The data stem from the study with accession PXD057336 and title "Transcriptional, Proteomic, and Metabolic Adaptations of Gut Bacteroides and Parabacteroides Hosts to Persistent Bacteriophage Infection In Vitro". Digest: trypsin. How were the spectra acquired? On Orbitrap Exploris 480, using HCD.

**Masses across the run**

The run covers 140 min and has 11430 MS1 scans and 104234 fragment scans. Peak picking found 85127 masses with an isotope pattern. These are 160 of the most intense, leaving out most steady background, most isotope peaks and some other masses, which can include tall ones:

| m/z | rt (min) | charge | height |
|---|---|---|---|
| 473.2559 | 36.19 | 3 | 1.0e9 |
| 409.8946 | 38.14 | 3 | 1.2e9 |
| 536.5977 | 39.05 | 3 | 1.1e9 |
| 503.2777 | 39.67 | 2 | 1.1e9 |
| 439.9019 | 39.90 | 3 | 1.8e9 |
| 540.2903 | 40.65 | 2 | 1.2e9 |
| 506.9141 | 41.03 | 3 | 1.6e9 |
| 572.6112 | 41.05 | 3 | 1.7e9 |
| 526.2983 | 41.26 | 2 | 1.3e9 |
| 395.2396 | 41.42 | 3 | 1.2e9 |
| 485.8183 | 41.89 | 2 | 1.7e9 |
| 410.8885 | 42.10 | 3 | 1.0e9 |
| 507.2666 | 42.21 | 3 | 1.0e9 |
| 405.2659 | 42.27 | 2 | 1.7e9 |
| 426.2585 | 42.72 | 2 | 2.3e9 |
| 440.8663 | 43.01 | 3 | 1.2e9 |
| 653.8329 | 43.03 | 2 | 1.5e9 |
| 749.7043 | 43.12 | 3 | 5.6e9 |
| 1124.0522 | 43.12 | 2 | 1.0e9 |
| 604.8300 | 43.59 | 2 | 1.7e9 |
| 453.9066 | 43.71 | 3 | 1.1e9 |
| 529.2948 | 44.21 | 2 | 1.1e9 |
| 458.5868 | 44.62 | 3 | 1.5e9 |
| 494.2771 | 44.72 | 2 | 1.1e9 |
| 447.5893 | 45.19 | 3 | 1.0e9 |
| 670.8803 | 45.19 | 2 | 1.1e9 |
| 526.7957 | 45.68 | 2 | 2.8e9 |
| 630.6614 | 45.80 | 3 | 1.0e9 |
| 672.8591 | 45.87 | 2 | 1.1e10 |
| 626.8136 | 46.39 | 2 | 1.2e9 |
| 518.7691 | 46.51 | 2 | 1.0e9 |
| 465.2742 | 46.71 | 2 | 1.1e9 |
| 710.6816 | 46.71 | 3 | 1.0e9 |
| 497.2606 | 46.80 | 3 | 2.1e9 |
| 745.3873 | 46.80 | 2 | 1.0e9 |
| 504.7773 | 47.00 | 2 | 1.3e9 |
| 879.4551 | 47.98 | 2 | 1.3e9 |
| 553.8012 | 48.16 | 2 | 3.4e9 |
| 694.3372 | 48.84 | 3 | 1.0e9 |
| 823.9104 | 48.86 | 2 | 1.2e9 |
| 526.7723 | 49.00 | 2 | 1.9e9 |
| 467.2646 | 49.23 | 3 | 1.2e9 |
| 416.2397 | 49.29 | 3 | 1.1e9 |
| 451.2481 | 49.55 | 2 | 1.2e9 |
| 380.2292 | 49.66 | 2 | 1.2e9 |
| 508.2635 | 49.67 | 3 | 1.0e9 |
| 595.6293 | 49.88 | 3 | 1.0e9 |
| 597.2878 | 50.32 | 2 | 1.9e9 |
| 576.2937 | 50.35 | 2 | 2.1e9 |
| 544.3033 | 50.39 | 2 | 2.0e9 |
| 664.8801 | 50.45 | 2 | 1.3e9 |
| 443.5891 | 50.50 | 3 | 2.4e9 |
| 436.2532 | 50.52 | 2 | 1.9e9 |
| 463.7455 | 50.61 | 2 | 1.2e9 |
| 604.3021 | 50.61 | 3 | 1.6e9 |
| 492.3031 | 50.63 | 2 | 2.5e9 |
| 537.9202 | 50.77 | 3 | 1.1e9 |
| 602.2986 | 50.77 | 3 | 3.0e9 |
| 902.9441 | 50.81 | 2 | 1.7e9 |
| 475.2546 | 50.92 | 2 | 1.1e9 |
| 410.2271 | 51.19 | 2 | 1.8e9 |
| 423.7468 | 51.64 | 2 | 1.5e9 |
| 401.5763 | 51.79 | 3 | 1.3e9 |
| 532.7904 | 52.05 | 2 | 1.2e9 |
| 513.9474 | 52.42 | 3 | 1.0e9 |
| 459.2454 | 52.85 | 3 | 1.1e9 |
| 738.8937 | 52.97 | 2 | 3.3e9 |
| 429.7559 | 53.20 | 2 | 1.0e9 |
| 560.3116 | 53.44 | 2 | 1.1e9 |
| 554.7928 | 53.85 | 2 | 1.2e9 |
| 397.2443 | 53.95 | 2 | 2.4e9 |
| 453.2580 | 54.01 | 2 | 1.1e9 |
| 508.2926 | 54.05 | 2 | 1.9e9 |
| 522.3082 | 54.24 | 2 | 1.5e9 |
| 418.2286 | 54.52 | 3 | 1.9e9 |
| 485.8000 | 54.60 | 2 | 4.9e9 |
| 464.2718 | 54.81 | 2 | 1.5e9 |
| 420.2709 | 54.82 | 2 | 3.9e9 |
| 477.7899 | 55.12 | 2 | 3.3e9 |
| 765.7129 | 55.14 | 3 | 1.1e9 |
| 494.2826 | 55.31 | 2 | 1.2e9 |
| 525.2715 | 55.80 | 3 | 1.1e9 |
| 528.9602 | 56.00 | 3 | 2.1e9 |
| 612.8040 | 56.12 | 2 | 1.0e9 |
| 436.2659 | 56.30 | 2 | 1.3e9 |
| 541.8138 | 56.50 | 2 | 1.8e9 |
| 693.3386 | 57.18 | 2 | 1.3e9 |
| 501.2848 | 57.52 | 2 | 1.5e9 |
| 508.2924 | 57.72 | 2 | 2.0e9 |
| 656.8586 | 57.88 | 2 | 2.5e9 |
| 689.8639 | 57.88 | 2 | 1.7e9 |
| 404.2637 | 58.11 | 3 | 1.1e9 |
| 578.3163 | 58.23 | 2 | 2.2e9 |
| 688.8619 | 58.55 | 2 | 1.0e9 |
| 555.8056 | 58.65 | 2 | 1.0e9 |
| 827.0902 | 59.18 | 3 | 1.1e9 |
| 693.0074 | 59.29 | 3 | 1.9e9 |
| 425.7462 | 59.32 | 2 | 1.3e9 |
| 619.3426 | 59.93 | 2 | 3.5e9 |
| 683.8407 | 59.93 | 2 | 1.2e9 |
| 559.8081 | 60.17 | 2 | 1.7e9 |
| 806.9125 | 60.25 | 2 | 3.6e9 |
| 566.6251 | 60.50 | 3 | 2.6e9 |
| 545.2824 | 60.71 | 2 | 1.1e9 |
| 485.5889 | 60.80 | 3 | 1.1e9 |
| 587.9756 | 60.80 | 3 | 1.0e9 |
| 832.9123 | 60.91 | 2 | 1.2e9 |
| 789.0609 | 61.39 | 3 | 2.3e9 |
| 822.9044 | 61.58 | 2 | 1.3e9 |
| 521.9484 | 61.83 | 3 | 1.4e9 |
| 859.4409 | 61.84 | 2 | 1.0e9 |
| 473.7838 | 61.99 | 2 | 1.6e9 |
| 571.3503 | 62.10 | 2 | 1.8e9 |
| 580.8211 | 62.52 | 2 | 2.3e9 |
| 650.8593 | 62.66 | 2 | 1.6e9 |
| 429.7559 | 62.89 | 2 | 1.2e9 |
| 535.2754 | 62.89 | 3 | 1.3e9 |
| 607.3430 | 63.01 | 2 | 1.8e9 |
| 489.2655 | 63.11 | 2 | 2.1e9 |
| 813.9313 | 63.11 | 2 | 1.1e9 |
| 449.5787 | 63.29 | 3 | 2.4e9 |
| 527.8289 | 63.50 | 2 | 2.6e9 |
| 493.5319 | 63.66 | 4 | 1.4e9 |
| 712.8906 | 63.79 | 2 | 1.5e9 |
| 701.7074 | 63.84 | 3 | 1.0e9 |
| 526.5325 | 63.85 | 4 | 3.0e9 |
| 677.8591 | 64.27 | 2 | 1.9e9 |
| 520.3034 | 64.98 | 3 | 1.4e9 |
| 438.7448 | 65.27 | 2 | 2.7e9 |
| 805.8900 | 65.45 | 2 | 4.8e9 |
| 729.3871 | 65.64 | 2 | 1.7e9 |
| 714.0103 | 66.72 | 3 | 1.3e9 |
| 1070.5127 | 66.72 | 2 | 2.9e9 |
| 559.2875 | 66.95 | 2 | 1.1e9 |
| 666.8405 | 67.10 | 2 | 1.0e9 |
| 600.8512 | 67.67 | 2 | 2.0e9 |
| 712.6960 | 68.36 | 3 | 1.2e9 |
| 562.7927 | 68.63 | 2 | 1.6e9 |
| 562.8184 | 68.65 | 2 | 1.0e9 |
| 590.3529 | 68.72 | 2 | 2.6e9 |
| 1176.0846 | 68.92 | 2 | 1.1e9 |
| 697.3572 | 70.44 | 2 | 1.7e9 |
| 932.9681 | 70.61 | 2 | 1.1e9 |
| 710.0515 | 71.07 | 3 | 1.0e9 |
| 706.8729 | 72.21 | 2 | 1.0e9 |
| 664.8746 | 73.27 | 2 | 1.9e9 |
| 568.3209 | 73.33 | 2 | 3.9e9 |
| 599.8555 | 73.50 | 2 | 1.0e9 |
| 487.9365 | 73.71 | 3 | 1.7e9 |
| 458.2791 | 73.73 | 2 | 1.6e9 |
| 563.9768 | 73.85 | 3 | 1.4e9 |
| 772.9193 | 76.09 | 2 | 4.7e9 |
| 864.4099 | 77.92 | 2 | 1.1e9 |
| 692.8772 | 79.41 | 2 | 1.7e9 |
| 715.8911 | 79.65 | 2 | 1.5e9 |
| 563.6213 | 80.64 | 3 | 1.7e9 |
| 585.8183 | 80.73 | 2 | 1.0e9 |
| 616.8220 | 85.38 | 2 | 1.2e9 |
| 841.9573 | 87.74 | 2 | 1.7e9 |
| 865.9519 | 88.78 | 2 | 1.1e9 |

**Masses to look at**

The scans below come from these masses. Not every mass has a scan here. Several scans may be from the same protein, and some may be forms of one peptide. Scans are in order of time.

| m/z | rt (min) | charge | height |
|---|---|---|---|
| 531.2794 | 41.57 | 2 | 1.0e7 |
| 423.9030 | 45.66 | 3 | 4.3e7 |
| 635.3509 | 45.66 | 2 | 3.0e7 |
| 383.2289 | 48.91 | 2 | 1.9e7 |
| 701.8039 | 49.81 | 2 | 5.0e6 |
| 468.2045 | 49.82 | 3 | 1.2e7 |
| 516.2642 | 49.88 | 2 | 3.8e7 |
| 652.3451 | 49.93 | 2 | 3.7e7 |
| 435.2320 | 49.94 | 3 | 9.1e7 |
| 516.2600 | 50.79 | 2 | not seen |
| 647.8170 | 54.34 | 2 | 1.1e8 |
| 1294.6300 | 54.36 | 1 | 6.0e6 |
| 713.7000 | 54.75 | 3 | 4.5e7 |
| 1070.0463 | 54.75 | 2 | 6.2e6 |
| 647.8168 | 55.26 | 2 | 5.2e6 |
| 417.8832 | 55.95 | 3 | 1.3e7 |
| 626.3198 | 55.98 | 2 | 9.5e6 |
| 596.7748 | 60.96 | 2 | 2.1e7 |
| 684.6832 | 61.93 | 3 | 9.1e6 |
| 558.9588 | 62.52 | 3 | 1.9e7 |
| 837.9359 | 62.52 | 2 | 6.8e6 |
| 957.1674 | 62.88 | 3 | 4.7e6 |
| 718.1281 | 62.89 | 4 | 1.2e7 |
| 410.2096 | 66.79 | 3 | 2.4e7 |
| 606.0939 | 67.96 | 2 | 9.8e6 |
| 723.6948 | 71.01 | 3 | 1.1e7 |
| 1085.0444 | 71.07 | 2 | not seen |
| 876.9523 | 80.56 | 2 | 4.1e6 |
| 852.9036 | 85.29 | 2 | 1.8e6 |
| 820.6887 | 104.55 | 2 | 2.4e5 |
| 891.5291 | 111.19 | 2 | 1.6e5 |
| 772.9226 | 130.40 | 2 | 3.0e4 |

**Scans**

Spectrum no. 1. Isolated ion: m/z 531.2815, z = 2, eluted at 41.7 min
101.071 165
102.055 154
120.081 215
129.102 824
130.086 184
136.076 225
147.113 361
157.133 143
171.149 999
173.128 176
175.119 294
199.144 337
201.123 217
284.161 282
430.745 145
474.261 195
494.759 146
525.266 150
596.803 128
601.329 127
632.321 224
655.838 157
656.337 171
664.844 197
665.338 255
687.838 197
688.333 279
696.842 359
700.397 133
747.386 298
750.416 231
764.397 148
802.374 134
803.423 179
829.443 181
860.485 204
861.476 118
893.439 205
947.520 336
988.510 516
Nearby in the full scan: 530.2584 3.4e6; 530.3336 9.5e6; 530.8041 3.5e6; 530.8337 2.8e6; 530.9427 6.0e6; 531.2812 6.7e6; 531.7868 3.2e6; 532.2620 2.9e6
Interpretation: KMAGHYNLK
Assignment confidence: 0.80
Alternatives: M(+15.99)RRNNNIK - 0.05
Source protein: Thioredoxin domain-containing protein (DW712_04895, A0A414LIY2, Bacteroides intestinalis), if the peptide is right
Peak annotations for the first candidate: y1 at 147.113, b5 at 525.266, b6 at 688.333, b7 at 802.374, y1-H2O at 129.102, y1-NH3 at 130.086, Y immonium at 136.076

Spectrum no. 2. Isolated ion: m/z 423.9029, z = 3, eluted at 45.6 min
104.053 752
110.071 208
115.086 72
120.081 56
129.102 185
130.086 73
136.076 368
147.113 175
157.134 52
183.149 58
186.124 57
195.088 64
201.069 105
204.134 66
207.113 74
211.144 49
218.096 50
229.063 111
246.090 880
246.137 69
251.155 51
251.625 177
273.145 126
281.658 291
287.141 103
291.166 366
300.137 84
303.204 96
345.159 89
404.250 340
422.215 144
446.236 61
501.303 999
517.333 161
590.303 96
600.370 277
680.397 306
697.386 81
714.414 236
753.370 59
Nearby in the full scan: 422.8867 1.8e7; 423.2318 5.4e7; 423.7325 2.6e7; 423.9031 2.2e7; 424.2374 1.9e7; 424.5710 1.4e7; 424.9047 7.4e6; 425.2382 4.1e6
Interpretation: LGHNPAYLTGVK
Assignment confidence: 0.98
Source protein: Glycerol-3-phosphate dehydrogenase (EAJ06_06555, A0A415AC07, Bacteroides intestinalis)
Peak annotations: y1 at 147.113, y3 at 303.204, y4 at 404.250, y5 at 517.333, y6 at 680.397, b4 at 422.215, b6 at 590.303, b7 at 753.370, y1-H2O at 129.102, y1-NH3 at 130.086, b5-NH3(2+) at 251.625, b6-NH3(2+) at 287.141, H immonium at 110.071, Y immonium at 136.076
Another precursor seems to contribute: MNVPISGK, 2+, precursor 423.23. Ions: y2 at 204.134, b2 at 246.090, y3 at 291.166, b3 at 345.159, y5 at 501.303, y6 at 600.370, y7 at 714.414

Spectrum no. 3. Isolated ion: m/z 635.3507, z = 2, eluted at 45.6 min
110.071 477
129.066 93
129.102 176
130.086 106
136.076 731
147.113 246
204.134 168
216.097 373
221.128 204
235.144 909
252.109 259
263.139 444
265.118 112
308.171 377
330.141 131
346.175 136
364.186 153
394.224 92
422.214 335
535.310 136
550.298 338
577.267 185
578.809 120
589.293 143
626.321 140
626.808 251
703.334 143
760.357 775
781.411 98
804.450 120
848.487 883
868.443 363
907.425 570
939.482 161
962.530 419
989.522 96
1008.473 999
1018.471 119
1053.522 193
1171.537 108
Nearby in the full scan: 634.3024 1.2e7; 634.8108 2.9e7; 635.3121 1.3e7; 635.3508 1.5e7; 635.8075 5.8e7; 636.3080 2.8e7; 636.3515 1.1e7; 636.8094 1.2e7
Interpretation: LGHNPAYLTGVK
Assignment confidence: 0.90
Source protein: Glycerol-3-phosphate dehydrogenase (EAJ06_06555, A0A415AC07, Bacteroides intestinalis)
Peak annotations: y1 at 147.113, y8 at 848.487, y9 at 962.530, y10(2+) at 550.298, y11(2+) at 578.809, b3 at 308.171, b4 at 422.214, y1-H2O at 129.102, y1-NH3 at 130.086, H immonium at 110.071, Y immonium at 136.076
Another precursor seems to contribute: VYTFGNGQAEGK, 2+, precursor 635.81. Ions: y2 at 204.134, b2 at 263.139, b3 at 364.186, y6 at 589.293, y7 at 703.334, y8 at 760.357, y9 at 907.425, y10 at 1008.473, y11 at 1171.537

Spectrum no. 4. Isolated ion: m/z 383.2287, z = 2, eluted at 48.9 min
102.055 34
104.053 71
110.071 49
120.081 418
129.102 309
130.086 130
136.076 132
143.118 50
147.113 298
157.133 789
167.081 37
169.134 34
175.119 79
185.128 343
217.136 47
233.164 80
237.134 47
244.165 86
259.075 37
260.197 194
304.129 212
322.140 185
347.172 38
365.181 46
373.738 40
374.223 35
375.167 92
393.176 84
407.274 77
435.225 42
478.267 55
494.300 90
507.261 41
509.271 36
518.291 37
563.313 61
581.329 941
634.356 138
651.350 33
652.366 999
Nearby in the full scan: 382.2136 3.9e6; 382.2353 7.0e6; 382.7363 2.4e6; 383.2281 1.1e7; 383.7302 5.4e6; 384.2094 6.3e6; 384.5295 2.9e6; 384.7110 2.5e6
Interpretation: LASSFIK
Assignment confidence: 0.99
Source protein: Glycerol-3-phosphate dehydrogenase (EAJ06_06555, A0A415AC07, Bacteroides intestinalis)
Peak annotations: y1 at 147.113, y2 at 260.197, y4 at 494.300, y5 at 581.329, y6 at 652.366, b2 at 185.128, y1-H2O at 129.102, y1-NH3 at 130.086, y5-H2O at 563.313, y6-H2O at 634.356, a2 at 157.133, a3 at 244.165, prec-H2O(2+) at 374.223, int. SSF-H2O at 304.129, int. SSF at 322.140, int. ASSF at 393.176, int. SSFI at 435.225, F immonium at 120.081

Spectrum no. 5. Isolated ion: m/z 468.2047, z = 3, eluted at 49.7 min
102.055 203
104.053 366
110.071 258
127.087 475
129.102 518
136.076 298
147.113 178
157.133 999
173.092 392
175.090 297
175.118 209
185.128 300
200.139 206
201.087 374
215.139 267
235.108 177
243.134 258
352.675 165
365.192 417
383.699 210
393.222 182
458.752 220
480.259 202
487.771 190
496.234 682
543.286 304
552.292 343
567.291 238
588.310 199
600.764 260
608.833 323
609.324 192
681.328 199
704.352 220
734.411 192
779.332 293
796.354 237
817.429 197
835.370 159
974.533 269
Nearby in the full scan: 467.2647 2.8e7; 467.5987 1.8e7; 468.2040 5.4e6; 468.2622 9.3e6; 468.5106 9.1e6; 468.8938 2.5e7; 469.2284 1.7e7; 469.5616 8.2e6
Interpretation: AMNGGHEMDWVR
Assignment confidence: 0.90
Source protein: Gfo/Idh/MocA family oxidoreductase (DW712_22000, A0A414L047, Bacteroides intestinalis)
Peak annotations: y1 at 175.118, y6 at 835.370, y10(2+) at 600.764, a2 at 175.090, E immonium at 102.055, M immonium at 104.053, H immonium at 110.071
Another precursor seems to contribute: HGAVMIDNSSAFR, 3+, precursor 468.89. Ions: b4 at 365.192, y3 at 393.222, y4 at 480.259, b5 at 496.234, y5 at 567.291, y6 at 681.328, y7 at 796.354

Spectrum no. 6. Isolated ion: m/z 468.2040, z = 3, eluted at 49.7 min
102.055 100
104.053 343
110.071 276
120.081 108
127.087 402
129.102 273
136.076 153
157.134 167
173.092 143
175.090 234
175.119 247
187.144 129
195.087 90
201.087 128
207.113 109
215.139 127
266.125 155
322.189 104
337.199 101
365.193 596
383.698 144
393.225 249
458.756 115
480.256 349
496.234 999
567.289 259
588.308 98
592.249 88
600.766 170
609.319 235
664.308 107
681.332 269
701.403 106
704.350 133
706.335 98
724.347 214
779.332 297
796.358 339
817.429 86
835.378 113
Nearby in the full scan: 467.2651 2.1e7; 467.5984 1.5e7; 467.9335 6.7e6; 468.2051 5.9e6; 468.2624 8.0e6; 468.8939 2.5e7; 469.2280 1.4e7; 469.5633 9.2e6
Same precursor as scan 5 and at about the same time. The peaks in common include that scan's y1, y6 and y10(2+).
Interpretation: AMNGGHEMDWVR
Assignment confidence: 0.90
Source protein: Gfo/Idh/MocA family oxidoreductase (DW712_22000, A0A414L047, Bacteroides intestinalis)
Peak annotations: y1 at 175.119, y5 at 706.335, y6 at 835.378, y10(2+) at 600.766, y10-NH3(2+) at 592.249, a2 at 175.090, E immonium at 102.055, M immonium at 104.053, H immonium at 110.071
Another precursor seems to contribute: HGAVMIDNSSAFR, 3+, precursor 468.89. Ions: b2 at 195.087, b3 at 266.125, y2 at 322.189, b4 at 365.193, y3 at 393.225, y4 at 480.256, b5 at 496.234, y5 at 567.289, b6 at 609.319, y6 at 681.332, b7 at 724.347, y7 at 796.358

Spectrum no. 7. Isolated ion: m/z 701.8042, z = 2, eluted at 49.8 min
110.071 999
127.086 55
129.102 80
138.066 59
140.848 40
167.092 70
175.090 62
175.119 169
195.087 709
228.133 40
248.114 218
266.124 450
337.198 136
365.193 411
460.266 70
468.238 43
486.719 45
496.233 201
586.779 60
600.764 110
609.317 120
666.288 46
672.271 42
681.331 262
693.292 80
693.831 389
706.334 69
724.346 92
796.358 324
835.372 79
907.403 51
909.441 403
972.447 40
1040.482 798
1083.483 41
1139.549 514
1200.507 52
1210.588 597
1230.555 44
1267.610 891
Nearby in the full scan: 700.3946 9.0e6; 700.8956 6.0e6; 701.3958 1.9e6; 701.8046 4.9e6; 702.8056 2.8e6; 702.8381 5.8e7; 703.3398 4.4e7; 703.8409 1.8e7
The same neutral mass as scan 5, at another charge and at about the same time. The peaks in common include that scan's y1, y6 and y10(2+).
Interpretation: AMNGGHEMDWVR
Assignment confidence: 0.99
Source protein: Gfo/Idh/MocA family oxidoreductase (DW712_22000, A0A414L047, Bacteroides intestinalis)
Peak annotations: y1 at 175.119, y3 at 460.266, y5 at 706.334, y6 at 835.372, y7 at 972.447, y7(2+) at 486.719, y10 at 1200.507, y10(2+) at 600.764, y11(2+) at 666.288, a2 at 175.090, prec-NH3(2+) at 693.292, H immonium at 110.071

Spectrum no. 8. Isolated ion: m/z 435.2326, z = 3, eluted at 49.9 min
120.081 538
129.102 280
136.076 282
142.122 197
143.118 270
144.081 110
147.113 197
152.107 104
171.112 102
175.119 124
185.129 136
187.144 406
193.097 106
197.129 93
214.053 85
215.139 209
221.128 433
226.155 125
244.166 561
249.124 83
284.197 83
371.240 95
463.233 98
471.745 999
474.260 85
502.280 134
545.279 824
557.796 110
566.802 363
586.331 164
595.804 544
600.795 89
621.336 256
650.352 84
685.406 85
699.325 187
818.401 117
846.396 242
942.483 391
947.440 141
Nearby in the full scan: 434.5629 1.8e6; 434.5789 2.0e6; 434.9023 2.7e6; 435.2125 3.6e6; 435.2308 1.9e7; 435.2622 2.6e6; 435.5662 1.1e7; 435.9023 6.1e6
Interpretation: LTFPARENMPK
Assignment confidence: 0.99
Source protein: Gfo/Idh/MocA family oxidoreductase (DW712_22000, A0A414L047, Bacteroides intestinalis)
Peak annotations: y1 at 147.113, y2 at 244.166, y8 at 942.483, y8(2+) at 471.745, y9(2+) at 545.279, y10(2+) at 595.804, b2 at 215.139, y1-H2O at 129.102, y2-H2O at 226.155, y8-NH3(2+) at 463.233, b2-H2O at 197.129, a2 at 187.144, int. TF-CO at 221.128, int. TF at 249.124, int. PARENM at 699.325, F immonium at 120.081

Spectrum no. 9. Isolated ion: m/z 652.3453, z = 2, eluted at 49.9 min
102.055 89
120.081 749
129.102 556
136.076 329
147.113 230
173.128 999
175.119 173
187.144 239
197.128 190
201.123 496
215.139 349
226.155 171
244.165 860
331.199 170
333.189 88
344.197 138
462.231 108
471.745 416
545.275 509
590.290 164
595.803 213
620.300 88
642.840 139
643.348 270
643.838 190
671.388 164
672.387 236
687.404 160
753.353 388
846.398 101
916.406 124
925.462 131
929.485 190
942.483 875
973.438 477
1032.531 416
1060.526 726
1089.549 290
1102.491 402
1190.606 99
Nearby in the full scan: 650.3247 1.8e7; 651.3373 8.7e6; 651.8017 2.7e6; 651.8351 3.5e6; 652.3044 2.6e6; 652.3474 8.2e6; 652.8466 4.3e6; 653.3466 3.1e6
Same neutral mass as scan 8, in a different charge state and at about the same time. Recurring here: scan 8's b2, y1, y2, y8, y8(2+), y9(2+) and y10(2+).
Interpretation: LTFPARENMPK
Assignment confidence: 0.99
Source protein: Gfo/Idh/MocA family oxidoreductase (DW712_22000, A0A414L047, Bacteroides intestinalis)
Peak annotations: y1 at 147.113, y2 at 244.165, y8 at 942.483, y8(2+) at 471.745, y9 at 1089.549, y9(2+) at 545.275, y10 at 1190.606, y10(2+) at 595.803, b2 at 215.139, b8 at 929.485, b9 at 1060.526, y1-H2O at 129.102, y2-H2O at 226.155, y8-NH3 at 925.462, b2-H2O at 197.128, b3-H2O at 344.197, a2 at 187.144, a9 at 1032.531, prec-NH3(2+) at 643.838, E immonium at 102.055, F immonium at 120.081

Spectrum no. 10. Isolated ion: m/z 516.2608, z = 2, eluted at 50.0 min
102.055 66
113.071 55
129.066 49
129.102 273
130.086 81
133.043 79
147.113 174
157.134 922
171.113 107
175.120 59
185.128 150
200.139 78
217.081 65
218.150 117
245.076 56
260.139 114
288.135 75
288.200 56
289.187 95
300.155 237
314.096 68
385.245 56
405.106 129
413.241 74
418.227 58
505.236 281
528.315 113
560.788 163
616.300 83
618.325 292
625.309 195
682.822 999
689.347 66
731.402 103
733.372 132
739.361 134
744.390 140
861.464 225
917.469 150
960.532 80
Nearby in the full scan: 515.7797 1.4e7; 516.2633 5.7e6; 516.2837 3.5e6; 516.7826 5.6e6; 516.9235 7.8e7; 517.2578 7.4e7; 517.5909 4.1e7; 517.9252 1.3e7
Interpretation: TWTDPVNAK
Assignment confidence: 0.90
Source protein: Gfo/Idh/MocA family oxidoreductase (DW712_22000, A0A414L047, Bacteroides intestinalis)
Peak annotations: y1 at 147.113, y2 at 218.150, y5 at 528.315, y7 at 744.390, b2 at 288.135, y1-H2O at 129.102, y1-NH3 at 130.086, y2-H2O at 200.139, a2 at 260.139
Another precursor seems to contribute: IGEIIGGSER, 2+, precursor 515.78. Ions: b2 at 171.113, y1 at 175.120, b3 at 300.155, b4 at 413.241, y5 at 505.236, y6 at 618.325, y7 at 731.402, y9 at 917.469

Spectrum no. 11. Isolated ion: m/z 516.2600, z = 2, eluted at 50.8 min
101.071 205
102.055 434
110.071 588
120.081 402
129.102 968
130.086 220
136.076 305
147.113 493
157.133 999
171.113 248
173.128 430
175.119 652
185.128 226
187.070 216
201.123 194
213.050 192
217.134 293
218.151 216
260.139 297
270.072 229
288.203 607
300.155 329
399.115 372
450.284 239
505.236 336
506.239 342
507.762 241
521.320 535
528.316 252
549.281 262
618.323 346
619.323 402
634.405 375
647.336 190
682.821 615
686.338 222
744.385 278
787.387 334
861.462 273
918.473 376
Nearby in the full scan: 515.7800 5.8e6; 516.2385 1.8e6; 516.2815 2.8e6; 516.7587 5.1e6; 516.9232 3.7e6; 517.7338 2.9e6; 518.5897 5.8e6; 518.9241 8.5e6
Same precursor as scan 10. Recurring here: that scan's y1, y2, y5 and y7.
Interpretation: TWTDPVNAK
Assignment confidence: 0.90
Source protein: Gfo/Idh/MocA family oxidoreductase (DW712_22000, A0A414L047, Bacteroides intestinalis)
Peak annotations: y1 at 147.113, y2 at 218.151, y5 at 528.316, y7 at 744.385, y1-H2O at 129.102, y1-NH3 at 130.086, y2-NH3 at 201.123, a2 at 260.139

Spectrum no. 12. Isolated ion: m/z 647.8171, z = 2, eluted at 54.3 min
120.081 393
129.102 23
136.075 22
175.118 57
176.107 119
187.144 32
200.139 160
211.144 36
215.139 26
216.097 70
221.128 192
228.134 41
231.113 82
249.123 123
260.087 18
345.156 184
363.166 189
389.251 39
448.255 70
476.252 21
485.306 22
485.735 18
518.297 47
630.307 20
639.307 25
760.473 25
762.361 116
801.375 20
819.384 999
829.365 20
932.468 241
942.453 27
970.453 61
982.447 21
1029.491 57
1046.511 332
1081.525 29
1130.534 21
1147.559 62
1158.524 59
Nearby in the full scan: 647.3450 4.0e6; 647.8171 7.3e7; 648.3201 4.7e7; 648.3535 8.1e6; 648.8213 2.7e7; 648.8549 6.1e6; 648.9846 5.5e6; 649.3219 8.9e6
Interpretation: FTNIGDEETIR
Assignment confidence: 0.99
Source protein: Gfo/Idh/MocA family oxidoreductase (DW712_22000, A0A414L047, Bacteroides intestinalis)
Peak annotations: y1 at 175.118, y3 at 389.251, y4 at 518.297, y6 at 762.361, y7 at 819.384, y8 at 932.468, y9 at 1046.511, y10 at 1147.559, b2 at 249.123, b3 at 363.166, b4 at 476.252, y5-NH3 at 630.307, y7-H2O at 801.375, y9-NH3 at 1029.491, y10-NH3 at 1130.534, b2-H2O at 231.113, b3-H2O at 345.156, a2 at 221.128, a4 at 448.255, prec-NH3(2+) at 639.307, int. TI-CO at 187.144, int. NI-CO at 200.139, int. TI at 215.139, int. TN at 216.097, int. NI at 228.134, F immonium at 120.081

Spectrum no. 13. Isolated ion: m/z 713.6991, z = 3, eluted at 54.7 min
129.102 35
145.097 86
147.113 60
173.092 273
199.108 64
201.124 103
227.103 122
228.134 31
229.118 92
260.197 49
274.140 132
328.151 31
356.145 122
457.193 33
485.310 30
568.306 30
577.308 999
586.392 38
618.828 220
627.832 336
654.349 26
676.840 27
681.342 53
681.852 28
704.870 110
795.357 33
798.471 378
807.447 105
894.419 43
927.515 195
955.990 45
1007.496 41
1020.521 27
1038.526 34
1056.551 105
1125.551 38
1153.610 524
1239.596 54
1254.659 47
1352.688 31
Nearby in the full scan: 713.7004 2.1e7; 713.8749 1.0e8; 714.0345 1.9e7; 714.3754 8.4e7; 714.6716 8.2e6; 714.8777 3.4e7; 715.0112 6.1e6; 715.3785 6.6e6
Interpretation: VEGSSTLLLNSC(+57.02)APQAQHVK
Assignment confidence: 0.90
Source protein: Gfo/Idh/MocA family oxidoreductase (DW712_22000, A0A414L047, Bacteroides intestinalis)
Peak annotations: y1 at 147.113, y7 at 807.447, y9 at 1038.526, y10 at 1125.551, y11 at 1239.596, y12 at 1352.688, y12(2+) at 676.840, y18(2+) at 955.990, y19(2+) at 1020.521, b2 at 229.118, y1-H2O at 129.102, a2 at 201.124
Another precursor seems to contribute: TATPEEPDQVVIK, 2+, precursor 713.87. Ions: b2 at 173.092, y2 at 260.197, b3 at 274.140, y5 at 586.392, y7 at 798.471, y8 at 927.515, y10 at 1153.610, y11 at 1254.659

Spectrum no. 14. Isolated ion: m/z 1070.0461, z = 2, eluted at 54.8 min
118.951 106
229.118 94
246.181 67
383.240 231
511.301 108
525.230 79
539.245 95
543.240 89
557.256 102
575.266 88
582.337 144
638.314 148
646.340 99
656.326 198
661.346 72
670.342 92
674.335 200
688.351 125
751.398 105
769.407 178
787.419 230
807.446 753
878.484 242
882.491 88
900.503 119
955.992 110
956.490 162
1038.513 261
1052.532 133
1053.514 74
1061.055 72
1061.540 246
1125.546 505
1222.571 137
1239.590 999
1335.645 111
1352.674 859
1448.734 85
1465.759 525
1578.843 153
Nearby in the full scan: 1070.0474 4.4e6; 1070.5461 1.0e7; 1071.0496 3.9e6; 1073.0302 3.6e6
The same neutral mass as scan 13, in a different charge state and at about the same time. Recurring here: scan 13's b2, y7, y9, y10, y11, y12 and y18(2+).
Interpretation: VEGSSTLLLNSC(+57.02)APQAQHVK
Assignment confidence: 0.99
Source protein: Gfo/Idh/MocA family oxidoreductase (DW712_22000, A0A414L047, Bacteroides intestinalis)
Peak annotations: y2 at 246.181, y3 at 383.240, y4 at 511.301, y5 at 582.337, y7 at 807.446, y8 at 878.484, y9 at 1038.513, y10 at 1125.546, y11 at 1239.590, y12 at 1352.674, y13 at 1465.759, y14 at 1578.843, y18(2+) at 955.992, b2 at 229.118, b7 at 674.335, b8 at 787.419, b9 at 900.503, y11-NH3 at 1222.571, y12-NH3 at 1335.645, y13-NH3 at 1448.734, b6-H2O at 543.240, b7-H2O at 656.326, b8-H2O at 769.407, b9-H2O at 882.491, a7 at 646.340, prec-NH3(2+) at 1061.540, int. PQAQHV at 661.346, y18(2+) M+1 at 956.490

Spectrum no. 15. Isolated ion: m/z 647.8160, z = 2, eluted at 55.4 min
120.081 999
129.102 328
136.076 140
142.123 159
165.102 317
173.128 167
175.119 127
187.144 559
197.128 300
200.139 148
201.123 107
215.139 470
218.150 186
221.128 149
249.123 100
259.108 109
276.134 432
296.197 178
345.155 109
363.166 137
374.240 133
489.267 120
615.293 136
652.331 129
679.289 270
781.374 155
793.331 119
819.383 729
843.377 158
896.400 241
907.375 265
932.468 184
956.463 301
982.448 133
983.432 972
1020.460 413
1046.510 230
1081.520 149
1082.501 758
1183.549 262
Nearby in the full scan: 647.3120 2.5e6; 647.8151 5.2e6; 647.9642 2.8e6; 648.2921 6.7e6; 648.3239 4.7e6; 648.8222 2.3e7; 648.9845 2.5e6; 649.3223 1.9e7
Same precursor as scan 12. The peaks in common include that scan's b2, b3, y1, y7, y8 and y9.
Interpretation: FTNIGDEETIR
Assignment confidence: 0.90
Source protein: Gfo/Idh/MocA family oxidoreductase (DW712_22000, A0A414L047, Bacteroides intestinalis)
Peak annotations: y1 at 175.119, y7 at 819.383, y8 at 932.468, y9 at 1046.510, b2 at 249.123, b3 at 363.166, b3-H2O at 345.155, a2 at 221.128, F immonium at 120.081

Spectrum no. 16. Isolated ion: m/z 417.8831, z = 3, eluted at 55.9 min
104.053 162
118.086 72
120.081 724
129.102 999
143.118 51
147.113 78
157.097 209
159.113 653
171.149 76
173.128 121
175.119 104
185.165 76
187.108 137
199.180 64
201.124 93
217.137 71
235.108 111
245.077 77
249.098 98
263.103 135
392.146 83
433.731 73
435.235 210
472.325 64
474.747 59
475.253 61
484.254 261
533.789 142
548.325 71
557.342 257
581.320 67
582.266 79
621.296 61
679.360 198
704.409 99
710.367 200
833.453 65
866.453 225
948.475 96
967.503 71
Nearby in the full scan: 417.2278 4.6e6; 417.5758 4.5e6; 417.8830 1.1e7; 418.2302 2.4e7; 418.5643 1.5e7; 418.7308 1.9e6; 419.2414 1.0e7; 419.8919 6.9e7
Interpretation: GVFDEFPNAKK
Assignment confidence: 0.99
Source protein: Gfo/Idh/MocA family oxidoreductase (DW712_22000, A0A414L047, Bacteroides intestinalis)
Peak annotations: y1 at 147.113, y5 at 557.342, y6 at 704.409, y7 at 833.453, y8 at 948.475, y8(2+) at 474.747, b2 at 157.097, a2 at 129.102, int. FDE at 392.146, F immonium at 120.081, y8(2+) M+1 at 475.253
Another precursor seems to contribute: SVVTGVEMFRK, 3+, precursor 418.23. Ions: b2 at 187.108, y4 at 581.320, y5 at 710.367, y7 at 866.453, y8 at 967.503

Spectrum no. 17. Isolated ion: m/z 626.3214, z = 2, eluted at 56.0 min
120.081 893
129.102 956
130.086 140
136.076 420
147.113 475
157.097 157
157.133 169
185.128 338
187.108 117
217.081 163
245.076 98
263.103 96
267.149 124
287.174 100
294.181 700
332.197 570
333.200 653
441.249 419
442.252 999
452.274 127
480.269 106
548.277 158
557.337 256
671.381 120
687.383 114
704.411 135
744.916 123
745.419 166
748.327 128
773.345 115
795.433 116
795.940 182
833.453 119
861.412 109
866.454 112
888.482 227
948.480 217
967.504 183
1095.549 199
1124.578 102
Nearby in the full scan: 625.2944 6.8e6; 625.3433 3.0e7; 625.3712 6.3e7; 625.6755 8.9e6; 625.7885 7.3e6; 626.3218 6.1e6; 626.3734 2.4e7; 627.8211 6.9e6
Same neutral mass as scan 16, in a different charge state and at about the same time. Shared peaks include scan 16's b2, y1, y5, y6, y7 and y8.
Interpretation: GVFDEFPNAKK
Assignment confidence: 0.99
Source protein: Gfo/Idh/MocA family oxidoreductase (DW712_22000, A0A414L047, Bacteroides intestinalis)
Peak annotations: y1 at 147.113, y5 at 557.337, y6 at 704.411, y7 at 833.453, y8 at 948.480, y9 at 1095.549, y9(2+) at 548.277, b2 at 157.097, y1-NH3 at 130.086, y6-NH3 at 687.383, a2 at 129.102, F immonium at 120.081

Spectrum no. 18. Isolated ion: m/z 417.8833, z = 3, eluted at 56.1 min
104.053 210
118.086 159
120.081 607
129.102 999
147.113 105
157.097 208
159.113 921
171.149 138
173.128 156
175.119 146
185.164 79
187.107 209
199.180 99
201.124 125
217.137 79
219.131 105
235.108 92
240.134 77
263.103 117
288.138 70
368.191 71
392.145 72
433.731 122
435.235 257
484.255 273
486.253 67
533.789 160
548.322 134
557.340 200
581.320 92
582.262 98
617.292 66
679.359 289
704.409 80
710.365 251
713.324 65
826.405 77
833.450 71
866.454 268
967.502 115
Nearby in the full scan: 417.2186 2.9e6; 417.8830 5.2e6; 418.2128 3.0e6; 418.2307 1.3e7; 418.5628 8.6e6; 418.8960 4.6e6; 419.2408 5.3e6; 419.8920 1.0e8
Same neutral mass as scan 17, at another charge and at about the same time. The peaks in common include scan 17's b2, y1, y5, y6 and y7.
Interpretation: GVFDEFPNAKK
Assignment confidence: 0.99
Source protein: Gfo/Idh/MocA family oxidoreductase (DW712_22000, A0A414L047, Bacteroides intestinalis)
Peak annotations: y1 at 147.113, y5 at 557.340, y6 at 704.409, y7 at 833.450, b2 at 157.097, a2 at 129.102, int. FDE at 392.145, F immonium at 120.081
Another precursor seems to contribute: SVVTGVEMFRK, 3+, precursor 418.23. Ions: b2 at 187.107, y4 at 581.320, y5 at 710.365, y7 at 866.454, y8 at 967.502

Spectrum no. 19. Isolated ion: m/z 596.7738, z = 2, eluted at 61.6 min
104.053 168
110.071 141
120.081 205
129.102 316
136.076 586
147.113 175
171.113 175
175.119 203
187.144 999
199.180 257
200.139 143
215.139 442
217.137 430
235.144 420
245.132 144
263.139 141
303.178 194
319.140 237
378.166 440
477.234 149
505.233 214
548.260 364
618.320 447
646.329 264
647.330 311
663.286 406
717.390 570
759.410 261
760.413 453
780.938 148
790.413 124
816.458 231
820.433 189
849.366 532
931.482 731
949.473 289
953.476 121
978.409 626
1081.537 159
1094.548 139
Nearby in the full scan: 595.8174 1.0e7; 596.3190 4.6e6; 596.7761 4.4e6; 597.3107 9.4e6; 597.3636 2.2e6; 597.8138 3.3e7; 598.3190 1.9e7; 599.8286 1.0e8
Interpretation: TLEWDGANMR
Assignment confidence: 0.99
Source protein: Gfo/Idh/MocA family oxidoreductase (DW712_22000, A0A414L047, Bacteroides intestinalis)
Peak annotations: y1 at 175.119, y5 at 548.260, y6 at 663.286, y7 at 849.366, y8 at 978.409, b2 at 215.139, a2 at 187.144, M immonium at 104.053
Another precursor seems to contribute: GFNIIATANNR, 2+, precursor 595.82. Ions: b3 at 319.140, y6 at 646.329, b7 at 717.390, y7 at 759.410

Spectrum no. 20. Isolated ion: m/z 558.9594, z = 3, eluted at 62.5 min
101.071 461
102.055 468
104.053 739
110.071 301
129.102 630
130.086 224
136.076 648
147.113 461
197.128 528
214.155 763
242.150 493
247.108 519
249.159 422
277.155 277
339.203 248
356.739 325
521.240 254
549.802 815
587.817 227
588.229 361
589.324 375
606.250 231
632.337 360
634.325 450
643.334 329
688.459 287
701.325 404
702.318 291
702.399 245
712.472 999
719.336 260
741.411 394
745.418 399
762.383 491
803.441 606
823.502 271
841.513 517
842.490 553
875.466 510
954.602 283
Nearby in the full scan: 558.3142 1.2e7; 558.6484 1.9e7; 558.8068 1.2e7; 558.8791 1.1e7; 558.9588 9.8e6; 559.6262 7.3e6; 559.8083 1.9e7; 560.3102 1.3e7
Interpretation: QLMQSGGGLTIFHGTK
Assignment confidence: 0.90
Source protein: Gfo/Idh/MocA family oxidoreductase (DW712_22000, A0A414L047, Bacteroides intestinalis)
Peak annotations: y1 at 147.113, y6 at 702.399, y7 at 803.441, y12(2+) at 587.817, b2 at 242.150, b7 at 702.318, y1-H2O at 129.102, y1-NH3 at 130.086, y13-NH3(2+) at 643.334, a1 at 101.071, a2 at 214.155, M immonium at 104.053, H immonium at 110.071
Another precursor seems to contribute: QYEANIIEPLQVKK, 3+, precursor 558.31. Ions: b5 at 606.250, y6 at 712.472, b6 at 719.336, y7 at 841.513, y8 at 954.602

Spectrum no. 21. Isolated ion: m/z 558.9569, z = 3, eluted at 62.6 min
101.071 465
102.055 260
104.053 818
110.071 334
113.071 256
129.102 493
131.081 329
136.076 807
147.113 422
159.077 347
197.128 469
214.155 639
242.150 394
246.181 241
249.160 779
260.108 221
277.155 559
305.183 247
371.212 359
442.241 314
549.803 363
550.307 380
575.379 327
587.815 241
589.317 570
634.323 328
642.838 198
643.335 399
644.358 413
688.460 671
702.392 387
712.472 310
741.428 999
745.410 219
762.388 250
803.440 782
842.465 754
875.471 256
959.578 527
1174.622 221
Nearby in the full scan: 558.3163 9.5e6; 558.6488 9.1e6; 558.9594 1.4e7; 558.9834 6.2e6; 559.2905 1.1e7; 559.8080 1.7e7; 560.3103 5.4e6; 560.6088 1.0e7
The same precursor as scan 20 and at about the same time. Shared peaks include that scan's b2, y1, y6, y7 and y12(2+).
Interpretation: QLMQSGGGLTIFHGTK
Assignment confidence: 0.99
Source protein: Gfo/Idh/MocA family oxidoreductase (DW712_22000, A0A414L047, Bacteroides intestinalis)
Peak annotations: y1 at 147.113, y3 at 305.183, y4 at 442.241, y6 at 702.392, y7 at 803.440, y12 at 1174.622, y12(2+) at 587.815, b2 at 242.150, y1-H2O at 129.102, y13-H2O(2+) at 642.838, y13-NH3(2+) at 643.335, a1 at 101.071, a2 at 214.155, M immonium at 104.053, H immonium at 110.071

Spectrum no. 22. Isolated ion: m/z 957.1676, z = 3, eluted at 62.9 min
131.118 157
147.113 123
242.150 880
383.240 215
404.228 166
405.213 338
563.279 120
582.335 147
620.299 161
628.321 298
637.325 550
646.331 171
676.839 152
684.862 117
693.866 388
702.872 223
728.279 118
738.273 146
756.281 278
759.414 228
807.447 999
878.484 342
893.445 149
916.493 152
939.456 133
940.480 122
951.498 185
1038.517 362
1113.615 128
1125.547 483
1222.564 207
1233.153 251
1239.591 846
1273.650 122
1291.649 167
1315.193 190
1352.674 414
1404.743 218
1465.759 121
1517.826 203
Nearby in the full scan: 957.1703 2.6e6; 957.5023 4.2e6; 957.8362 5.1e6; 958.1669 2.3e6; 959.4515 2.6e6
Against scan 14, the neutral mass is about 730.40 Da heavier. Shared peaks include that scan's y5, y7, y8, y9, y10, y11, y12 and y13. Moved by the same mass: that scan's b7 to 1404.743 (b13 here), b8 to 1517.826 (b14 here).
Interpretation: LQYPTKVEGSSTLLLNSC(+57.02)APQAQHVK
Assignment confidence: 0.99
Source protein: Gfo/Idh/MocA family oxidoreductase (DW712_22000, A0A414L047, Bacteroides intestinalis)
Peak annotations: y1 at 147.113, y3 at 383.240, y5 at 582.335, y7 at 807.447, y7(2+) at 404.228, y8 at 878.484, y9 at 1038.517, y10 at 1125.547, y10(2+) at 563.279, y11 at 1239.591, y11(2+) at 620.299, y12 at 1352.674, y12(2+) at 676.839, y13 at 1465.759, y23(2+) at 1233.153, b2 at 242.150, b3 at 405.213, b12 at 1291.649, b12(2+) at 646.331, b13 at 1404.743, b13(2+) at 702.872, b14 at 1517.826, b14(2+) at 759.414, b17(2+) at 916.493, y11-NH3 at 1222.564, b12-H2O at 1273.650, b12-H2O(2+) at 637.325, b13-H2O(2+) at 693.866, prec-NH3(3+) at 951.498

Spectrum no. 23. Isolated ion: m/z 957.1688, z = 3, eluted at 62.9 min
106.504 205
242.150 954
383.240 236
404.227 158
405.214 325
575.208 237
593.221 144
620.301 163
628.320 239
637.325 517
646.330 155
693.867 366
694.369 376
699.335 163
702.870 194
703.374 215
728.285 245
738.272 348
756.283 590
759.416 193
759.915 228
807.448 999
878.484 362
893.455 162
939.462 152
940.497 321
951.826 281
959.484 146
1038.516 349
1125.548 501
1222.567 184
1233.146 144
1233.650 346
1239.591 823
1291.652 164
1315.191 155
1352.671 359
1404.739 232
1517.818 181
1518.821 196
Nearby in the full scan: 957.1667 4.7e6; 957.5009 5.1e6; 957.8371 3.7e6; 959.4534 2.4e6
The same precursor as scan 22 and at about the same time. Shared peaks include scan 22's y7(2+), y8, y9, y10, y11, y11(2+), y12 and y23(2+).
Interpretation: LQYPTKVEGSSTLLLNSC(+57.02)APQAQHVK
Assignment confidence: 0.90
Source protein: Gfo/Idh/MocA family oxidoreductase (DW712_22000, A0A414L047, Bacteroides intestinalis)
Peak annotations: y3 at 383.240, y7 at 807.448, y7(2+) at 404.227, y8 at 878.484, y9 at 1038.516, y10 at 1125.548, y11 at 1239.591, y11(2+) at 620.301, y12 at 1352.671, y23(2+) at 1233.146, b2 at 242.150, b3 at 405.214, b12 at 1291.652, b12(2+) at 646.330, b13 at 1404.739, b13(2+) at 702.870, b14 at 1517.818, b14(2+) at 759.416, y11-NH3 at 1222.567, b12-H2O(2+) at 637.325, b13-H2O(2+) at 693.867, b13-H2O(2+) M+1 at 694.369, b13(2+) M+1 at 703.374, b14(2+) M+1 at 759.915, y23(2+) M+1 at 1233.650, b14 M+1 at 1518.821

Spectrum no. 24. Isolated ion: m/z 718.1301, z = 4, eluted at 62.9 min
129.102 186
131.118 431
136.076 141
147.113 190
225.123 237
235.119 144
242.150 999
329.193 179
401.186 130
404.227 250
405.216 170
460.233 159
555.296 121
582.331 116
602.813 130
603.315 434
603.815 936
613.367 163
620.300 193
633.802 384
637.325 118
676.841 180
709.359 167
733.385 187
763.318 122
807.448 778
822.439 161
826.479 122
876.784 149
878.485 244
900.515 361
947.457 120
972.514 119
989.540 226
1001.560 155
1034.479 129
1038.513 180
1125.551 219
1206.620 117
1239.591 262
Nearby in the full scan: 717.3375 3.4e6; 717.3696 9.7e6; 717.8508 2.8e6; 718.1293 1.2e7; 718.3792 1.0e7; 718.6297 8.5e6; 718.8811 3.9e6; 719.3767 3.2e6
Same neutral mass as scan 23, at another charge and at about the same time. Shared peaks include that scan's b3, y7, y7(2+), y8, y9, y10, y11 and y11(2+).
Interpretation: LQYPTKVEGSSTLLLNSC(+57.02)APQAQHVK
Assignment confidence: 0.90
Source protein: Gfo/Idh/MocA family oxidoreductase (DW712_22000, A0A414L047, Bacteroides intestinalis)
Peak annotations: y1 at 147.113, y5 at 582.331, y7 at 807.448, y7(2+) at 404.227, y8 at 878.485, y9 at 1038.513, y10 at 1125.551, y11 at 1239.591, y11(2+) at 620.300, y12(2+) at 676.841, y13(2+) at 733.385, y23(3+) at 822.439, y24(3+) at 876.784, b2 at 242.150, b3 at 405.216, b5 at 603.315, y1-H2O at 129.102, b2-NH3 at 225.123, b12-H2O(2+) at 637.325, Y immonium at 136.076

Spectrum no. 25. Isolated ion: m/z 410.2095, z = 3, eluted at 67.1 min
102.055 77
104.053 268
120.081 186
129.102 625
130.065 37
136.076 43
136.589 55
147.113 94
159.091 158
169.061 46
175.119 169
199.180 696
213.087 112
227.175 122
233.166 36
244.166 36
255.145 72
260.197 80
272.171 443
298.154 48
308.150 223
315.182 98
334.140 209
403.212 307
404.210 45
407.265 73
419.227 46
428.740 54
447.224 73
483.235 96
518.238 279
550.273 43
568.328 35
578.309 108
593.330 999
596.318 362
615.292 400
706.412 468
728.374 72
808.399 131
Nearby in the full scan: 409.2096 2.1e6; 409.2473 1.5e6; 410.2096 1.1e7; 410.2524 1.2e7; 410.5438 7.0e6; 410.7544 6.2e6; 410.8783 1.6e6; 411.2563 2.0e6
Interpretation: EGWKLPDMPR
Assignment confidence: 0.99
Source protein: Gfo/Idh/MocA family oxidoreductase (DW712_22000, A0A414L047, Bacteroides intestinalis)
Peak annotations: y1 at 175.119, y2 at 272.171, y2(2+) at 136.589, y3 at 403.212, y4 at 518.238, y5 at 615.292, y5(2+) at 308.150, y6 at 728.374, y7(2+) at 428.740, y2-NH3 at 255.145, b2-H2O at 169.061, b4-H2O at 483.235, b5-H2O at 596.318, b7-H2O at 808.399, a1 at 102.055, prec-H2O(3+) at 404.210, int. PD at 213.087, int. WK at 315.182, M immonium at 104.053, W immonium at 159.091

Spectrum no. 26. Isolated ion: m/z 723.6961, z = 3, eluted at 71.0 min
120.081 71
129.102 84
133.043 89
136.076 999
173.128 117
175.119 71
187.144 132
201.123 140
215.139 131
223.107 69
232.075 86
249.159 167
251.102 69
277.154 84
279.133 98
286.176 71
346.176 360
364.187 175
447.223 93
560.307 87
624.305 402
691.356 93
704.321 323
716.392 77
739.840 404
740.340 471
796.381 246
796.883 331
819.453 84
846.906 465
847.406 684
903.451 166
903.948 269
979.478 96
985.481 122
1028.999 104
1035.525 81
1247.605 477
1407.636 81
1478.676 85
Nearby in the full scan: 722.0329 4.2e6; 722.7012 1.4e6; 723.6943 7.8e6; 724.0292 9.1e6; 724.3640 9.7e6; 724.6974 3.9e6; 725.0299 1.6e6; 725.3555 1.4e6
Interpretation: LSYLTIAC(+57.02)PDTDKAC(+57.02)TIAR
Assignment confidence: 0.99
Source protein: Glycerol-3-phosphate dehydrogenase (EAJ06_06555, A0A415AC07, Bacteroides intestinalis)
Peak annotations: y1 at 175.119, y6 at 691.356, y7 at 819.453, y9 at 1035.525, y11 at 1247.605, y11(2+) at 624.305, y12 at 1407.636, y12(2+) at 704.321, y13 at 1478.676, y13(2+) at 739.840, y14(2+) at 796.381, y15(2+) at 846.906, y16(2+) at 903.451, b2 at 201.123, b3 at 364.187, b5-H2O at 560.307, a2 at 173.128, int. LT-CO at 187.144, int. LT at 215.139, int. SY-CO at 223.107, int. AC(+57.02) at 232.075, int. YL-CO at 249.159, int. SY at 251.102, int. YL at 277.154, int. TIA at 286.176, C(cam) immonium at 133.043, Y immonium at 136.076, y13(2+) M+1 at 740.340, y14(2+) M+1 at 796.883, y15(2+) M+1 at 847.406, y16(2+) M+1 at 903.948

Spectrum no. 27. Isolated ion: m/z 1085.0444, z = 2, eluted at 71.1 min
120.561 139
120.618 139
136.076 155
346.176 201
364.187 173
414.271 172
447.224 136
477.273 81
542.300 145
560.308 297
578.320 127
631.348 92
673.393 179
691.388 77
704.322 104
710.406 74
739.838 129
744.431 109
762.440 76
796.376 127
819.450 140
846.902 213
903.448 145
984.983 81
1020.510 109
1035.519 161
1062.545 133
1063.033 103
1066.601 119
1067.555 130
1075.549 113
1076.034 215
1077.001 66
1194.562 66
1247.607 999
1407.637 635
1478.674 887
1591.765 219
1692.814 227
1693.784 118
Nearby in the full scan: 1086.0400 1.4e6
Same neutral mass as scan 26, in a different charge state and at about the same time. The peaks in common include scan 26's y11, y12, y12(2+), y13, y13(2+), y14(2+), y15(2+) and y16(2+).
Interpretation: LSYLTIAC(+57.02)PDTDKAC(+57.02)TIAR
Assignment confidence: 0.90
Source protein: Glycerol-3-phosphate dehydrogenase (EAJ06_06555, A0A415AC07, Bacteroides intestinalis)
Peak annotations: y7 at 819.450, y9 at 1035.519, y11 at 1247.607, y12 at 1407.637, y12(2+) at 704.322, y13 at 1478.674, y13(2+) at 739.838, y14 at 1591.765, y14(2+) at 796.376, y15 at 1692.814, y15(2+) at 846.902, y16(2+) at 903.448, y17(2+) at 984.983, b3 at 364.187, b4 at 477.273, b5 at 578.320, b7 at 762.440, b3-H2O at 346.176, b5-H2O at 560.308, b6-H2O at 673.393, b7-H2O at 744.431, prec-H2O(2+) at 1076.034, Y immonium at 136.076

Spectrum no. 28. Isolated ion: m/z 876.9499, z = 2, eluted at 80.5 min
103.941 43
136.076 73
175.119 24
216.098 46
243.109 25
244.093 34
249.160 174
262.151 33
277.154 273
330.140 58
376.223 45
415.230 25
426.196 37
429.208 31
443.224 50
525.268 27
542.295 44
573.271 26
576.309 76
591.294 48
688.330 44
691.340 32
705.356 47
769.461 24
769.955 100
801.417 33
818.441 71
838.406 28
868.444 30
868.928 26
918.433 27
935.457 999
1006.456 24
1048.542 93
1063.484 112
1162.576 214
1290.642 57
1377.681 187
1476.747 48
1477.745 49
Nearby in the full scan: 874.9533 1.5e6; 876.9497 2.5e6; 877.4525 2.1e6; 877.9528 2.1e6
Interpretation: YLVSQNIPFDNSISR
Assignment confidence: 0.99
Source protein: SoxR reducing system RseC family protein (BILFYP9_00620, A0A6N2REQ8, Bacteroides intestinalis)
Peak annotations: y1 at 175.119, y2 at 262.151, y5 at 576.309, y6 at 691.340, y7 at 838.406, y8 at 935.457, y9 at 1048.542, y10 at 1162.576, y11 at 1290.642, y12 at 1377.681, y13 at 1476.747, b2 at 277.154, b3 at 376.223, b6 at 705.356, b7 at 818.441, y8-NH3 at 918.433, b6-NH3 at 688.330, b7-NH3 at 801.417, a2 at 249.160, prec-NH3(2+) at 868.444, int. SQ at 216.098, int. SQN at 330.140, int. VSQN at 429.208, int. SQNI at 443.224, Y immonium at 136.076, y13 M+1 at 1477.745
Another precursor seems to contribute: NGAFSLVGGGDSVAC(+57.02)VNK, 2+, precursor 876.42. Ions: b3 at 243.109, y5 at 591.294, y10 at 1006.456, y11 at 1063.484

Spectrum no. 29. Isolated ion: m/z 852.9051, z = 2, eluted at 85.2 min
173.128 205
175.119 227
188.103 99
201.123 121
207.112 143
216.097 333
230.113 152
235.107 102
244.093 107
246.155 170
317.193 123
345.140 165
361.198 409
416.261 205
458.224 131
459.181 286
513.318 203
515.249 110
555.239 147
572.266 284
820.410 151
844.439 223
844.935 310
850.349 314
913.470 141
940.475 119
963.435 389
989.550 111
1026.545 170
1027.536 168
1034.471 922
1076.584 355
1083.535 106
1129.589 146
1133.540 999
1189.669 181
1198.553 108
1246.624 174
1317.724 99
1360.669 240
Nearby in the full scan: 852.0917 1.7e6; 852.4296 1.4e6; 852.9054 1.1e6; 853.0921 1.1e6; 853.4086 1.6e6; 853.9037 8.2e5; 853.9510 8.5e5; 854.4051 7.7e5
Interpretation: NTENIVALC(+57.02)DVDWR
Assignment confidence: 0.99
Source protein: Gfo/Idh/MocA family oxidoreductase (DW712_22000, A0A414L047, Bacteroides intestinalis)
Peak annotations: y1 at 175.119, y2 at 361.198, y6 at 850.349, y7 at 963.435, y8 at 1034.471, y9 at 1133.540, y10 at 1246.624, y11 at 1360.669, b2 at 216.097, b3 at 345.140, b4 at 459.181, b5 at 572.266, b5-NH3 at 555.239, a2 at 188.103, int. EN at 244.093, int. TENI at 458.224
Another precursor seems to contribute: TVGEQLSNQFAIGLAR, 2+, precursor 852.46. Ions: b2 at 201.123, y2 at 246.155, y4 at 416.261, b5 at 515.249, y9 at 989.550, y10 at 1076.584, y11 at 1189.669, y12 at 1317.724

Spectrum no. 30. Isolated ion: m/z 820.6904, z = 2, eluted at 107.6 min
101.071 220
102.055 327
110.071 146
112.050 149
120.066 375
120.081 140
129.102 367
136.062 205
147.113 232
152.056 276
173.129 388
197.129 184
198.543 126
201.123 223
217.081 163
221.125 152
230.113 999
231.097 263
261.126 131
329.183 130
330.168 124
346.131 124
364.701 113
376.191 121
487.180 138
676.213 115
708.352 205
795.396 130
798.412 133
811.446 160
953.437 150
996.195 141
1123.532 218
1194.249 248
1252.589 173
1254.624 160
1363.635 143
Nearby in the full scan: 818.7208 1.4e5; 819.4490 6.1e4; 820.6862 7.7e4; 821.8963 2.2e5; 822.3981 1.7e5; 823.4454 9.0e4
Interpretation: unknown

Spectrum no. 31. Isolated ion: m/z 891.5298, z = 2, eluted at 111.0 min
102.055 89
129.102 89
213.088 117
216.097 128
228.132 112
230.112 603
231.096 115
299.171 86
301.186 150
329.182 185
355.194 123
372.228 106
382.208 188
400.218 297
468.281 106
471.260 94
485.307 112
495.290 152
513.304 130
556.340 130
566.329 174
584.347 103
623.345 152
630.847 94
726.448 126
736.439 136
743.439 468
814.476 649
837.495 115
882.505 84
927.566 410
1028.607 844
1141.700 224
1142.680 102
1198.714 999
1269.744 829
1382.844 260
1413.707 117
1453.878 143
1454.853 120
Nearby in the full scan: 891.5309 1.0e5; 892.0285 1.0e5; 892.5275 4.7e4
Interpretation: TGGLALAGLTIAPSTILGR
Assignment confidence: 0.99
Source protein: Gfo/Idh/MocA family oxidoreductase (DW712_22000, A0A414L047, Bacteroides intestinalis)
Peak annotations: y7 at 743.439, y8 at 814.476, y9 at 927.566, y10 at 1028.607, y11 at 1141.700, y12 at 1198.714, y13 at 1269.744, y14 at 1382.844, y15 at 1453.878, b3 at 216.097, b4 at 329.182, b5 at 400.218, b6 at 513.304, b7 at 584.347, b5-H2O at 382.208, b6-H2O at 495.290, b7-H2O at 566.329, b8-H2O at 623.345, b9-H2O at 736.439, b10-H2O at 837.495, a4 at 301.186, a6 at 485.307, prec-H2O(2+) at 882.505, int. GGL at 228.132, int. GGLA at 299.171

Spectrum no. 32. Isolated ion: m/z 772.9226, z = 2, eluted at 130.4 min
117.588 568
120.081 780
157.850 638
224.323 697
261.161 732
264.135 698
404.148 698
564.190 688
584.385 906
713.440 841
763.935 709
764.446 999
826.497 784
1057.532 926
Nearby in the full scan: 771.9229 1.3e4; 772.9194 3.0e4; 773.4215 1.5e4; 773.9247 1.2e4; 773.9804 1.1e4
Interpretation: FLRAYSYWGLIR
Assignment confidence: 0.40
Source protein: RagB/SusD family nutrient uptake outer membrane protein (GAN59_01850, A0A6I0SJZ8, Bacteroides thetaiotaomicron), if the peptide is right
Peak annotations: y8 at 1057.532, b2 at 261.161, F immonium at 120.081

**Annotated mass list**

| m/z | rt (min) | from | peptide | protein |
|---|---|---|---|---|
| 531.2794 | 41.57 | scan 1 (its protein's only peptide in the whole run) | KMAGHYNLK (uncertain) | Thioredoxin domain-containing protein (A0A414LIY2), if the peptide is right (rests on one peptide) |
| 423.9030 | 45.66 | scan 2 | LGHNPAYLTGVK | Glycerol-3-phosphate dehydrogenase (A0A415AC07) |
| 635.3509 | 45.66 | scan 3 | LGHNPAYLTGVK | Glycerol-3-phosphate dehydrogenase (A0A415AC07) |
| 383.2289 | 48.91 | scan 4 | LASSFIK | Glycerol-3-phosphate dehydrogenase (A0A415AC07) |
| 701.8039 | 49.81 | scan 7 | AMNGGHEMDWVR | Gfo/Idh/MocA family oxidoreductase (A0A414L047) |
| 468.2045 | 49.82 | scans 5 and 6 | AMNGGHEMDWVR | Gfo/Idh/MocA family oxidoreductase (A0A414L047) |
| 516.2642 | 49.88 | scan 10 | TWTDPVNAK | Gfo/Idh/MocA family oxidoreductase (A0A414L047) |
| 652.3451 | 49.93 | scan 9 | LTFPARENMPK | Gfo/Idh/MocA family oxidoreductase (A0A414L047) |
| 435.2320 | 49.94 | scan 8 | LTFPARENMPK | Gfo/Idh/MocA family oxidoreductase (A0A414L047) |
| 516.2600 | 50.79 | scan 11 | TWTDPVNAK | Gfo/Idh/MocA family oxidoreductase (A0A414L047) |
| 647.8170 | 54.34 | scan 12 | FTNIGDEETIR | Gfo/Idh/MocA family oxidoreductase (A0A414L047) |
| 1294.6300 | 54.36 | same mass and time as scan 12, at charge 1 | FTNIGDEETIR | Gfo/Idh/MocA family oxidoreductase (A0A414L047) |
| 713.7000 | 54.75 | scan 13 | VEGSSTLLLNSC(+57.02)APQAQHVK | Gfo/Idh/MocA family oxidoreductase (A0A414L047) |
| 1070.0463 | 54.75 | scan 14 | VEGSSTLLLNSC(+57.02)APQAQHVK | Gfo/Idh/MocA family oxidoreductase (A0A414L047) |
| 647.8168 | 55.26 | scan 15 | FTNIGDEETIR | Gfo/Idh/MocA family oxidoreductase (A0A414L047) |
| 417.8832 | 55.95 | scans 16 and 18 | GVFDEFPNAKK | Gfo/Idh/MocA family oxidoreductase (A0A414L047) |
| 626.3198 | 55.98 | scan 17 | GVFDEFPNAKK | Gfo/Idh/MocA family oxidoreductase (A0A414L047) |
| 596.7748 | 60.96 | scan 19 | TLEWDGANMR | Gfo/Idh/MocA family oxidoreductase (A0A414L047) |
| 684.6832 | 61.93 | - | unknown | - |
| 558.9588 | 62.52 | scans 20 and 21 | QLMQSGGGLTIFHGTK | Gfo/Idh/MocA family oxidoreductase (A0A414L047) |
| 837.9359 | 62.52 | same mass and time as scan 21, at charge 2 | QLMQSGGGLTIFHGTK | Gfo/Idh/MocA family oxidoreductase (A0A414L047) |
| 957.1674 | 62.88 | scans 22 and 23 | LQYPTKVEGSSTLLLNSC(+57.02)APQAQHVK | Gfo/Idh/MocA family oxidoreductase (A0A414L047) |
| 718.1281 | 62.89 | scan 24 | LQYPTKVEGSSTLLLNSC(+57.02)APQAQHVK | Gfo/Idh/MocA family oxidoreductase (A0A414L047) |
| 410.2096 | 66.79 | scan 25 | EGWKLPDMPR | Gfo/Idh/MocA family oxidoreductase (A0A414L047) |
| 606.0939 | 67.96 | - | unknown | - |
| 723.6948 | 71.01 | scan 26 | LSYLTIAC(+57.02)PDTDKAC(+57.02)TIAR | Glycerol-3-phosphate dehydrogenase (A0A415AC07) |
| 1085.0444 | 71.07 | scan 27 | LSYLTIAC(+57.02)PDTDKAC(+57.02)TIAR | Glycerol-3-phosphate dehydrogenase (A0A415AC07) |
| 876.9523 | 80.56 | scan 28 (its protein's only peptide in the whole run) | YLVSQNIPFDNSISR | SoxR reducing system RseC family protein (A0A6N2REQ8) (rests on one peptide) |
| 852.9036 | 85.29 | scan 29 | NTENIVALC(+57.02)DVDWR | Gfo/Idh/MocA family oxidoreductase (A0A414L047) |
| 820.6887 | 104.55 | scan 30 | unknown | - |
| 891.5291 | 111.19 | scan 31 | TGGLALAGLTIAPSTILGR | Gfo/Idh/MocA family oxidoreductase (A0A414L047) |
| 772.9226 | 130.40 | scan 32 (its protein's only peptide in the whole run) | FLRAYSYWGLIR (only a guess) | RagB/SusD family nutrient uptake outer membrane protein (A0A6I0SJZ8), if the peptide is right (rests on one peptide) |

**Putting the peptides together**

- Scans 2, 3, 4, 26 and 27: 3 peptides of Glycerol-3-phosphate dehydrogenase (EAJ06_06555, A0A415AC07, Bacteroides intestinalis). These scans cover residues 46-57, 151-169 and 171-177 of its 331 residues.
- Scans 5, 6, 7, 8, 9, 10, 11, 12, 13, 14, 15, 16, 17, 18, 19, 20, 21, 22, 23, 24, 25, 29 and 31: 12 peptides of Gfo/Idh/MocA family oxidoreductase (DW712_22000, A0A414L047, Bacteroides intestinalis). These scans cover residues 12-30, 61-74, 78-88, 263-299, 327-342, 374-385, 426-446, 465-473 and 486-495 of its 495 residues.